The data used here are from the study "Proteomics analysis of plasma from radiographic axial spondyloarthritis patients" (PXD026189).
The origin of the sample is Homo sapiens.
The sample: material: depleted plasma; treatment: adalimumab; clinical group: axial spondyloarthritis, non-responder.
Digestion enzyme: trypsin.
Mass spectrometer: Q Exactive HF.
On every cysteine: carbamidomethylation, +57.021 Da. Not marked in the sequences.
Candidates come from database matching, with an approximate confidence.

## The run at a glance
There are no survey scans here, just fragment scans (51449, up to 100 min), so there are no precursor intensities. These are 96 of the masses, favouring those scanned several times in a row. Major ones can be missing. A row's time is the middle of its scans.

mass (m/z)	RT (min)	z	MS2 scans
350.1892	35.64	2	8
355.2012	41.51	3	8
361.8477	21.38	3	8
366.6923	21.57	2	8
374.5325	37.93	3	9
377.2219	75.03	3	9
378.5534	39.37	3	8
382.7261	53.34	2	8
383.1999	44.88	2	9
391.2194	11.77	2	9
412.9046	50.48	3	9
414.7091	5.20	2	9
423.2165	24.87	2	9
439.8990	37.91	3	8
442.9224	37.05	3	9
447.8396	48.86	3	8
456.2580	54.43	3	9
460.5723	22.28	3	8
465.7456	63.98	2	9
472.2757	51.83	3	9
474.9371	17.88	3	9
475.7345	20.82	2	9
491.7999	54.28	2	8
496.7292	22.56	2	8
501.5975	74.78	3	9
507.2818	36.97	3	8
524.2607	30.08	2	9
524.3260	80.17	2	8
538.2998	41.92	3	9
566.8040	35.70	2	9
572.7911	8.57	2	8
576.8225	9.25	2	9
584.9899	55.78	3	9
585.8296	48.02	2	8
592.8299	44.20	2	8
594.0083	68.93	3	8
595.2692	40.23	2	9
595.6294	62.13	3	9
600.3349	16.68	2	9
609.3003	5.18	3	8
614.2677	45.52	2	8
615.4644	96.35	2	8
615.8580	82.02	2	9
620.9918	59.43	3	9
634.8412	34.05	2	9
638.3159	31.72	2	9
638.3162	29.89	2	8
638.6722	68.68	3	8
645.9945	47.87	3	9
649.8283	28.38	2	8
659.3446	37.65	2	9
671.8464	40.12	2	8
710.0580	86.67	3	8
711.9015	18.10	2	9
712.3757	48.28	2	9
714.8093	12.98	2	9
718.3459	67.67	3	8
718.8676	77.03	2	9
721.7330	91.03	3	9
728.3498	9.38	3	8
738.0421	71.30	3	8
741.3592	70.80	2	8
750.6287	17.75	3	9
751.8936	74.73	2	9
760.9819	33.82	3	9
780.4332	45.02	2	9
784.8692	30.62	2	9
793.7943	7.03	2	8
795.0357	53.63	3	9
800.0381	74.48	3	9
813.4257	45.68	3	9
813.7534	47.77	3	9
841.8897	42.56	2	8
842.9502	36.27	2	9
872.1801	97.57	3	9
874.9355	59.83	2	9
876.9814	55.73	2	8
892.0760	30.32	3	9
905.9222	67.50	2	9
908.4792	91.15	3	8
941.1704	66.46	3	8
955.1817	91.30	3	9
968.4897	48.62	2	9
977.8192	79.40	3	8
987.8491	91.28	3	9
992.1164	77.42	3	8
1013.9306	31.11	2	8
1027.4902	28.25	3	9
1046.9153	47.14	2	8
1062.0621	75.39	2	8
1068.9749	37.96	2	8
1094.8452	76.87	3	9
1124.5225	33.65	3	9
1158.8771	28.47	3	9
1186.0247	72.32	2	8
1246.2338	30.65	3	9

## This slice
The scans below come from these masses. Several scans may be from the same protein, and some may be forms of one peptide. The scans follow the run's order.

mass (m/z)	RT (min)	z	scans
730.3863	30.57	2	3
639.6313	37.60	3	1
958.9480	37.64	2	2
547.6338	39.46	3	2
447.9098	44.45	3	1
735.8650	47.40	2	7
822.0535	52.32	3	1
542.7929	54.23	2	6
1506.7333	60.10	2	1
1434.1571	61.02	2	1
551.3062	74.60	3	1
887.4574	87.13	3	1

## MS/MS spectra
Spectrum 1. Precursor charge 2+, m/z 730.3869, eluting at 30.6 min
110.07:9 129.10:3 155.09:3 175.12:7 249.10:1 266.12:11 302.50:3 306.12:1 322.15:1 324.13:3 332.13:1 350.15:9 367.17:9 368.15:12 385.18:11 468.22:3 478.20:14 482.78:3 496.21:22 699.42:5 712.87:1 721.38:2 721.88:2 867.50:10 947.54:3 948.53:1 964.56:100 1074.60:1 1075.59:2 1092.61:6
Assignments: {"110.07": "imm. H", "175.12": "y1", "266.12": "internal HQ", "350.15": "b3-H2O", "367.17": "internal THQ", "368.15": "b3", "468.22": "a4", "478.20": "b4-H2O", "482.78": "y9²⁺", "496.21": "b4", "699.42": "y6", "721.38": "precursor-H2O²⁺", "721.88": "precursor-NH3²⁺", "867.50": "y8", "947.54": "y9-NH3", "964.56": "y9", "1074.60": "y10-H2O", "1075.59": "y10-NH3", "1092.61": "y10"}
Match: Q[+0.9840]THQPPAPNSLIR, 90%
Source protein: Complement C1q subcomponent subunit C (C1QC, P02747)

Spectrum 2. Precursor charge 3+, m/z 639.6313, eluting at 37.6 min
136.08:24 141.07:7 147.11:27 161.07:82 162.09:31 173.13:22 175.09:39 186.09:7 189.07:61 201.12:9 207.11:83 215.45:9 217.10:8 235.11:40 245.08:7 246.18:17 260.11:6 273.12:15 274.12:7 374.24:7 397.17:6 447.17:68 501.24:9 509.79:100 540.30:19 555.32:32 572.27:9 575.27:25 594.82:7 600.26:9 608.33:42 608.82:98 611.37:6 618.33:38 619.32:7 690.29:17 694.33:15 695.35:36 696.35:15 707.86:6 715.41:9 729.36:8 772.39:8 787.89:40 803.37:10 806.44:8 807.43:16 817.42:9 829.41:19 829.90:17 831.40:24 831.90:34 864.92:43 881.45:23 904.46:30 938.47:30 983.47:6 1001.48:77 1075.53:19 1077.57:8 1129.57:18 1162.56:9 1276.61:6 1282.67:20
Assignments: {"161.07": "a2", "189.07": "b2", "245.08": "y2-H2O", "260.11": "b3", "447.17": "y4", "501.24": "y9²⁺", "555.32": "internal PTIDK", "575.27": "y5", "690.29": "y6", "707.86": "y13²⁺", "803.37": "y7", "864.92": "y16²⁺", "983.47": "y9-H2O", "1001.48": "y9", "1129.57": "y10"}
Match: GMADQDGLKPTIDKPSED, 99%
Source protein: Inter-alpha-trypsin inhibitor heavy chain H1 (ITIH1, P19827)

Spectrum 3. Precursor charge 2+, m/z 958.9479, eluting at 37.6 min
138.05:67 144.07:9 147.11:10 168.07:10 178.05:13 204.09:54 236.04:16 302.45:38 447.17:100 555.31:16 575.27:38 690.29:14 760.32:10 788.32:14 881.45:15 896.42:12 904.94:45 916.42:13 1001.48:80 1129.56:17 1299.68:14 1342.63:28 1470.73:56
Same neutral mass as scan 2, at another charge and at about the same time. Shared peaks include that scan's y4, y5, y6, y9 and y10.
Assignments: {"447.17": "y4", "555.31": "internal PTIDK", "575.27": "y5", "690.29": "y6", "760.32": "a8", "788.32": "b8", "916.42": "b9", "1001.48": "y9", "1129.56": "y10", "1299.68": "y12", "1342.63": "b13", "1470.73": "b14"}
Match: GMADQDGLKPTIDKPSED, 90%
Source protein: Inter-alpha-trypsin inhibitor heavy chain H1 (ITIH1, P19827)

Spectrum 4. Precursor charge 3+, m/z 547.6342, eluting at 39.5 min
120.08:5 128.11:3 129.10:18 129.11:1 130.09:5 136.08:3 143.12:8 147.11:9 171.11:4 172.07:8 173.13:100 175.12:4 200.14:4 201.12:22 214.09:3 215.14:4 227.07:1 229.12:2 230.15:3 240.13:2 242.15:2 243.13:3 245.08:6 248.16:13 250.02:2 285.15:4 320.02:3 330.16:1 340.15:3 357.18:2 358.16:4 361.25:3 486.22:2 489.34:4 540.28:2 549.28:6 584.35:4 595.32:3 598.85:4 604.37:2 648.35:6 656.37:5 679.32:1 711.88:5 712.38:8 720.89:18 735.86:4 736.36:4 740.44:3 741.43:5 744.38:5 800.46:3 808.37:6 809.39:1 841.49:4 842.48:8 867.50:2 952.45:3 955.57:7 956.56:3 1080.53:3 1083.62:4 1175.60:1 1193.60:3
Assignments: {"129.10": "y1-H2O", "130.09": "y1-NH3", "147.11": "y1", "173.13": "a2", "201.12": "b2", "215.14": "internal LT", "227.07": "internal ED-H2O", "229.12": "internal DL", "230.15": "y2-H2O", "242.15": "internal LQ", "243.13": "internal LE", "245.08": "internal ED", "248.16": "y2", "330.16": "b3", "340.15": "internal LED-H2O", "357.18": "internal DLQ", "358.16": "internal LED", "361.25": "y3", "486.22": "internal EDLQ", "489.34": "y4", "598.85": "y10²⁺", "604.37": "y5", "656.37": "y11²⁺", "711.88": "y12-H2O²⁺", "712.38": "y12-NH3²⁺", "720.89": "y12²⁺", "741.43": "y6", "842.48": "y7", "955.57": "y8", "1083.62": "y9"}
Match: SLEDLQLTHN[+0.9840]KITK, 98%
Source protein: Lumican (LUM, P51884)

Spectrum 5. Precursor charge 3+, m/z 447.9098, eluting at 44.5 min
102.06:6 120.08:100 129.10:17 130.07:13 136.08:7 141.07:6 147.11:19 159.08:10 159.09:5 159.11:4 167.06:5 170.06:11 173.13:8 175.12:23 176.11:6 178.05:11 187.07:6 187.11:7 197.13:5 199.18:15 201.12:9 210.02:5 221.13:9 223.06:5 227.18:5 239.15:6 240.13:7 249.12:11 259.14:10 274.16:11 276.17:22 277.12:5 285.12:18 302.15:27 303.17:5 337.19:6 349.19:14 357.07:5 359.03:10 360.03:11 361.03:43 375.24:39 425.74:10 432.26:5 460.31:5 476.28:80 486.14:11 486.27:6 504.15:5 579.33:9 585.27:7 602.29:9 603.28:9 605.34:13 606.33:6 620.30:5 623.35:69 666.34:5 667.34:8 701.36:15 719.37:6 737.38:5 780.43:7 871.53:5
Assignments: {"120.08": "b2-H2O²⁺", "159.11": "internal SV-CO", "173.13": "internal TV-CO", "175.12": "y1", "187.11": "internal SV", "201.12": "internal TV", "221.13": "internal FT-CO", "239.15": "b2-H2O", "240.13": "b2-NH3", "249.12": "internal FT", "259.14": "y2-NH3", "276.17": "y2", "277.12": "internal FQ[+0.9840]", "303.17": "y5-H2O²⁺", "375.24": "y3", "476.28": "y4", "602.29": "b5-H2O", "603.28": "b5-NH3", "605.34": "y5-H2O", "620.30": "b5", "623.35": "y5", "701.36": "b6-H2O", "719.37": "b6"}
Match: QKFQ[+0.9840]SVFTVTR, 80%; or Q[+0.9840]KFQSVFTVTR, 15%
Same sequence; the site is what is uncertain.
Source protein: Complement C1q subcomponent subunit C (C1QC, P02747)

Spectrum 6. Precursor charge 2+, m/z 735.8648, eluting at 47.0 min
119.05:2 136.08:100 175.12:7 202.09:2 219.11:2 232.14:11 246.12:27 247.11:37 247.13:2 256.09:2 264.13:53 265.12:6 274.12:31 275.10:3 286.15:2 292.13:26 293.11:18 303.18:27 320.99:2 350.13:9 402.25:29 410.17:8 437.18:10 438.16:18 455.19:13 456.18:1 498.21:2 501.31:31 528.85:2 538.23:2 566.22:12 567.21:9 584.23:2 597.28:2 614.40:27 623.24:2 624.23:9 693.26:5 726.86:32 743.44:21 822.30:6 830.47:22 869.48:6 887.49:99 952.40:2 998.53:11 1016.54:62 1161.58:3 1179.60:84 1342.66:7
Assignments: {"136.08": "imm. Y", "175.12": "y1", "232.14": "y2", "264.13": "a2", "265.12": "internal YE-CO", "274.12": "b2-H2O", "275.10": "b2-NH3", "286.15": "y3-NH3", "292.13": "b2", "293.11": "internal YE", "303.18": "y3", "350.13": "internal YEG", "402.25": "y4", "437.18": "b3-H2O", "438.16": "b3-NH3", "455.19": "b3", "501.31": "y5", "566.22": "b4-H2O", "567.21": "b4-NH3", "584.23": "b4", "614.40": "y6", "623.24": "b5-H2O", "624.23": "b5-NH3", "726.86": "precursor-H2O²⁺", "743.44": "y7", "830.47": "y8", "869.48": "y9-H2O", "887.49": "y9", "952.40": "b8-H2O", "998.53": "y10-H2O", "1016.54": "y10", "1161.58": "y11-H2O", "1179.60": "y11", "1342.66": "y12"}
Match: QYYEGSEIVVAGR, 99%
Source protein: Inter-alpha-trypsin inhibitor heavy chain H1 (ITIH1, P19827)

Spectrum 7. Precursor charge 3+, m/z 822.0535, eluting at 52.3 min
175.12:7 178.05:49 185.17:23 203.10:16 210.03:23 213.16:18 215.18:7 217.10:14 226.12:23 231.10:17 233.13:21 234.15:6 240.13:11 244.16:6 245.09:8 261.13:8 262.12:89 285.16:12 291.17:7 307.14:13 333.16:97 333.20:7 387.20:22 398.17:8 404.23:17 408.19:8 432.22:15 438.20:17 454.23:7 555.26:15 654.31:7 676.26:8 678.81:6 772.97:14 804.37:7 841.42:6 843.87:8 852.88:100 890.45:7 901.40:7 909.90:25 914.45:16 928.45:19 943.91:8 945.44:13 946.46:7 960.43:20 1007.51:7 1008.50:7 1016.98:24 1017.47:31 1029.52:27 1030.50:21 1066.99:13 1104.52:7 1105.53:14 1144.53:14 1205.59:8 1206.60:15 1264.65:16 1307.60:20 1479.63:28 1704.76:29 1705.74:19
Assignments: {"185.17": "internal VL-CO", "213.16": "internal VL", "226.12": "internal PQ", "245.09": "b2-NH3", "262.12": "b2", "285.16": "internal NAV", "307.14": "y2", "333.16": "b3", "398.17": "internal PQGD", "404.23": "a4", "408.19": "y3", "432.22": "b4", "555.26": "y4", "654.31": "y11²⁺", "676.26": "internal PQGDYD", "841.42": "y7", "843.87": "y15-H2O²⁺", "852.88": "y15²⁺", "901.40": "y16-NH3²⁺", "909.90": "y16²⁺", "928.45": "y8", "946.46": "b18-H2O²⁺", "960.43": "y17²⁺", "1016.98": "y18²⁺", "1029.52": "y9", "1144.53": "y10", "1307.60": "y11", "1479.63": "y13", "1704.76": "y15"}
Match: FNAVLTNPQGDYDTSTGKFTCK, 99%
Source protein: Complement C1q subcomponent subunit C (C1QC, P02747)

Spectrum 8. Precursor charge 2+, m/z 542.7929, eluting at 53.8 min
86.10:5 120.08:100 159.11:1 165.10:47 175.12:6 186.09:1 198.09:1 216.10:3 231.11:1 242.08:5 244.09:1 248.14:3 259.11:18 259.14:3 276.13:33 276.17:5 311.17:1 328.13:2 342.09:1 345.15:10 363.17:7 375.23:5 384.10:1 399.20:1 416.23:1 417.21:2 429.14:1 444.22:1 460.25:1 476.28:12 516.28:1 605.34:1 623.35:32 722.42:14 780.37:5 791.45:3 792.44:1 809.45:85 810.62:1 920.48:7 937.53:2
Assignments: {"120.08": "imm. F", "175.12": "y1", "198.09": "internal QS-H2O", "216.10": "internal QS", "248.14": "a2", "259.11": "b2-NH3", "259.14": "y2-NH3", "276.13": "b2", "276.17": "y2", "345.15": "b3-H2O", "363.17": "b3", "375.23": "y3", "444.22": "b4-H2O", "460.25": "y8-H2O²⁺", "476.28": "y4", "605.34": "y5-H2O", "623.35": "y5", "722.42": "y6", "791.45": "y7-H2O", "809.45": "y7", "920.48": "y8-NH3"}
Match: FQSVFTVTR, 99%
Source protein: Complement C1q subcomponent subunit C (C1QC, P02747)

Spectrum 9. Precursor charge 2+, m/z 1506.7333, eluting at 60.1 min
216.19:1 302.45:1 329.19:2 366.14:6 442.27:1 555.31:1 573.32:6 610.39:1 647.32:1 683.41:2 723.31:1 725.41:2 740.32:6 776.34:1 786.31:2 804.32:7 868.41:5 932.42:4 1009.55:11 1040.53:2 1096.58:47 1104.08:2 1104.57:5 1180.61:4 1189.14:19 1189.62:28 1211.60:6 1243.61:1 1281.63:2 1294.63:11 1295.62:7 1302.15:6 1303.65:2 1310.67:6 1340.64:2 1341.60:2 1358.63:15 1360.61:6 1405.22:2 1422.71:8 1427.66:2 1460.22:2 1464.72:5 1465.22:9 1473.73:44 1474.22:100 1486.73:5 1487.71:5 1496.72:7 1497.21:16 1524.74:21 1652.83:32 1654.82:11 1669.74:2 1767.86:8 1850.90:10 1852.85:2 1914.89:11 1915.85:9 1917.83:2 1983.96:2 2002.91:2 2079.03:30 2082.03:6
Assignments: {"329.19": "y3", "442.27": "y4", "555.31": "internal PTIDK", "573.32": "y5", "740.32": "b8-CH4SO", "786.31": "b8-H2O", "804.32": "b8", "868.41": "b9-CH4SO", "932.42": "b9", "1009.55": "y9", "1096.58": "y10", "1104.08": "y20²⁺", "1104.57": "y20²⁺ M+1", "1180.61": "y22-NH3²⁺", "1189.14": "y22²⁺", "1211.60": "y11", "1243.61": "b12", "1294.63": "b13-CH4SO", "1302.15": "y24-NH3²⁺", "1310.67": "y24²⁺", "1340.64": "y12", "1341.60": "b13-NH3", "1358.63": "b13", "1473.73": "precursor-CH4SO²⁺", "1474.22": "precursor-CH4SO²⁺ M+1", "1486.73": "b14", "1496.72": "precursor-H2O²⁺", "1497.21": "precursor-NH3²⁺", "1524.74": "y14", "1652.83": "y15", "1767.86": "y16", "1914.89": "b18", "2079.03": "y19"}
Match: GM[+15.9949]ADQDGLKPTIDKPSEDSPPLEMLGPR as its M+2 isotope, 99%
Source protein: Inter-alpha-trypsin inhibitor heavy chain H1 (ITIH1, P19827)

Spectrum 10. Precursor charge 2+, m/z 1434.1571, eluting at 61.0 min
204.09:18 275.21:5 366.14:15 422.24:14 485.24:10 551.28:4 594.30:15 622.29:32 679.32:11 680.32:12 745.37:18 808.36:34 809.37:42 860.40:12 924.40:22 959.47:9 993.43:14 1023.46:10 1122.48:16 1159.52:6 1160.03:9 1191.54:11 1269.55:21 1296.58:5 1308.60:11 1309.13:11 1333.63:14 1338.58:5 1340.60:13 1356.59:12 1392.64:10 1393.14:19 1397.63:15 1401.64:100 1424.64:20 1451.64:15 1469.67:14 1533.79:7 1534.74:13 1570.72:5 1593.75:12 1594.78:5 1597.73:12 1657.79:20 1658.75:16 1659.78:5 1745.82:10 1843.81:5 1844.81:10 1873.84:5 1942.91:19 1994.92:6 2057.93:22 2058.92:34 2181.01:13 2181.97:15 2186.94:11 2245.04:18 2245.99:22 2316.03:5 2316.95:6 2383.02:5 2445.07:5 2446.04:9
Assignments: {"275.21": "y2", "422.24": "y3", "485.24": "b5", "551.28": "y4", "594.30": "a6", "622.29": "b6", "679.32": "b7", "680.32": "y5", "745.37": "y6-CH4SO", "808.36": "b8", "809.37": "y6", "860.40": "y7-CH4SO", "924.40": "y7", "993.43": "b10", "1023.46": "y8", "1122.48": "b11", "1191.54": "y20²⁺", "1269.55": "b12", "1296.58": "y10", "1333.63": "y11-CH4SO", "1338.58": "b13-H2O", "1340.60": "y23²⁺", "1356.59": "b13", "1397.63": "y11", "1401.64": "precursor-CH4SO²⁺", "1424.64": "precursor-H2O²⁺", "1451.64": "b14-H2O", "1469.67": "b14", "1570.72": "b15", "1597.73": "y13", "1843.81": "b17", "1844.81": "b17 M+1", "1873.84": "y15", "1942.91": "b18", "1994.92": "y17-CH4SO", "2057.93": "b19", "2058.92": "y17", "2181.01": "y19-CH4SO", "2186.94": "b20", "2245.04": "y19", "2316.03": "b21", "2445.07": "b22"}
Match: ADVQAHGEGQEFSITCLVDEEEM[+15.9949]KK as its M+1 isotope, 99%
Source protein: Inter-alpha-trypsin inhibitor heavy chain H1 (ITIH1, P19827)

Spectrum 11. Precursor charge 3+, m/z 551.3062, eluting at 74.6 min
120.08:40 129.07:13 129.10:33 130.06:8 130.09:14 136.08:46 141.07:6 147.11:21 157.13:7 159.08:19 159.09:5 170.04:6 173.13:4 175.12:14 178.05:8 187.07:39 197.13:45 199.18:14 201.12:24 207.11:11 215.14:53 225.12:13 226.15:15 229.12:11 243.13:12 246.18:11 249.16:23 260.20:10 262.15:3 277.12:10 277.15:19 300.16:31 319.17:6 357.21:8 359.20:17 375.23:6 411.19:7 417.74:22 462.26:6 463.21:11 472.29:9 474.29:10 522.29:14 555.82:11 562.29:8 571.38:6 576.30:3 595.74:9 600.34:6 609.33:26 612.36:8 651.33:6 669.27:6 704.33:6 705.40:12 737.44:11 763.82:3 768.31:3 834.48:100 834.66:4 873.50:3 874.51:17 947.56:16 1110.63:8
Assignments: {"120.08": "imm. F", "136.08": "imm. Y", "159.08": "internal GE-CO", "173.13": "internal SI-CO", "175.12": "y1", "187.07": "internal GE", "201.12": "internal SI", "215.14": "a2", "225.12": "b2-H2O", "226.15": "internal PK", "243.13": "b2", "249.16": "internal LY-CO", "262.15": "y2", "277.15": "internal LY", "300.16": "b3", "375.23": "y3", "411.19": "b4-H2O", "417.74": "y7²⁺", "462.26": "y4", "474.29": "y8²⁺", "522.29": "b9²⁺", "555.82": "y9²⁺", "609.33": "y5", "612.36": "y10²⁺", "705.40": "y12²⁺", "737.44": "y6", "834.48": "y7", "947.56": "y8", "1110.63": "y9"}
Match: EIGELYLPKFSISR, 99%
Source protein: Alpha-1-antichymotrypsin (SERPINA3, P01011)

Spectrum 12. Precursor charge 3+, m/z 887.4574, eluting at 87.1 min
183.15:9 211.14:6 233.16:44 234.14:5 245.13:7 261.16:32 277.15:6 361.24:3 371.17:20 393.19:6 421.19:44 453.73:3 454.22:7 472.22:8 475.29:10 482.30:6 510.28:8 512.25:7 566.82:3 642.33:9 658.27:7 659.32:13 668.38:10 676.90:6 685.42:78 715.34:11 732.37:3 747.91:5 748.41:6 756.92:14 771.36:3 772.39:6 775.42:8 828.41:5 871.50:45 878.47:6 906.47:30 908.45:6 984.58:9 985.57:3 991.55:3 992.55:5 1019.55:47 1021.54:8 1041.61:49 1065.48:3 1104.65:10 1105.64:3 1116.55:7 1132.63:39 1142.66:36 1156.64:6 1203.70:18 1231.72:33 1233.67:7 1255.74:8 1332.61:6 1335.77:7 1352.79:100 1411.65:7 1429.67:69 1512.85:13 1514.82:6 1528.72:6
Assignments: {"234.14": "y2", "453.73": "b7²⁺", "510.28": "b8²⁺", "512.25": "y4", "566.82": "b9²⁺", "658.27": "internal PTDTQ[+0.9840]N", "659.32": "y5", "715.34": "y12²⁺", "772.39": "y6", "775.42": "b6", "878.47": "a7", "906.47": "b7", "991.55": "a8", "1019.55": "b8", "1116.55": "y9", "1132.63": "b9", "1203.70": "a10", "1231.72": "b10", "1332.61": "y11", "1411.65": "y12-H2O", "1429.67": "y12", "1528.72": "y13"}
Match: FNRPFLMIIVPTDTQ[+0.9840]NIFFMSK, 55%; or FNRPFLMIIVPTDTQN[+0.9840]IFFMSK, 40%
Same sequence; the site is what is uncertain.
Source protein: Alpha-1-antichymotrypsin (SERPINA3, P01011)

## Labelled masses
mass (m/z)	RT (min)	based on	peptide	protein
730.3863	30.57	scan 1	Q[+0.9840]THQPPAPNSLIR	C1QC
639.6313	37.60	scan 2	GMADQDGLKPTIDKPSED	ITIH1
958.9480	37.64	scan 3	GMADQDGLKPTIDKPSED	ITIH1
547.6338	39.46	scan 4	SLEDLQLTHN[+0.9840]KITK	LUM
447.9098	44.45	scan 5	QKFQ[+0.9840]SVFTVTR (site uncertain)	C1QC
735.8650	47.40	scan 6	QYYEGSEIVVAGR	ITIH1
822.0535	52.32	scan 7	FNAVLTNPQGDYDTSTGKFTCK	C1QC
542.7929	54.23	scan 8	FQSVFTVTR	C1QC
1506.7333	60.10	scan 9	GM[+15.9949]ADQDGLKPTIDKPSEDSPPLEMLGPR as its M+2 isotope	ITIH1
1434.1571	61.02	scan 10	ADVQAHGEGQEFSITCLVDEEEM[+15.9949]KK as its M+1 isotope	ITIH1
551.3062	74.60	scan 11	EIGELYLPKFSISR	SERPINA3
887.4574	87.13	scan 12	FNRPFLMIIVPTDTQ[+0.9840]NIFFMSK (site uncertain)	SERPINA3

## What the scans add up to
- Scans 1, 5, 7 and 8: 4 peptides of Complement C1q subcomponent subunit C (C1QC, P02747). These scans cover residues 116-161 of its 245 residues.
- Scans 2, 3, 6, 9 and 10: 4 peptides of Inter-alpha-trypsin inhibitor heavy chain H1 (ITIH1, P19827). These scans cover residues 502-514, 525-549 and 613-640 of its 911 residues.
- Scans 11 and 12: 2 peptides of Alpha-1-antichymotrypsin (SERPINA3, P01011). These scans cover residues 307-320 and 395-416 of its 423 residues.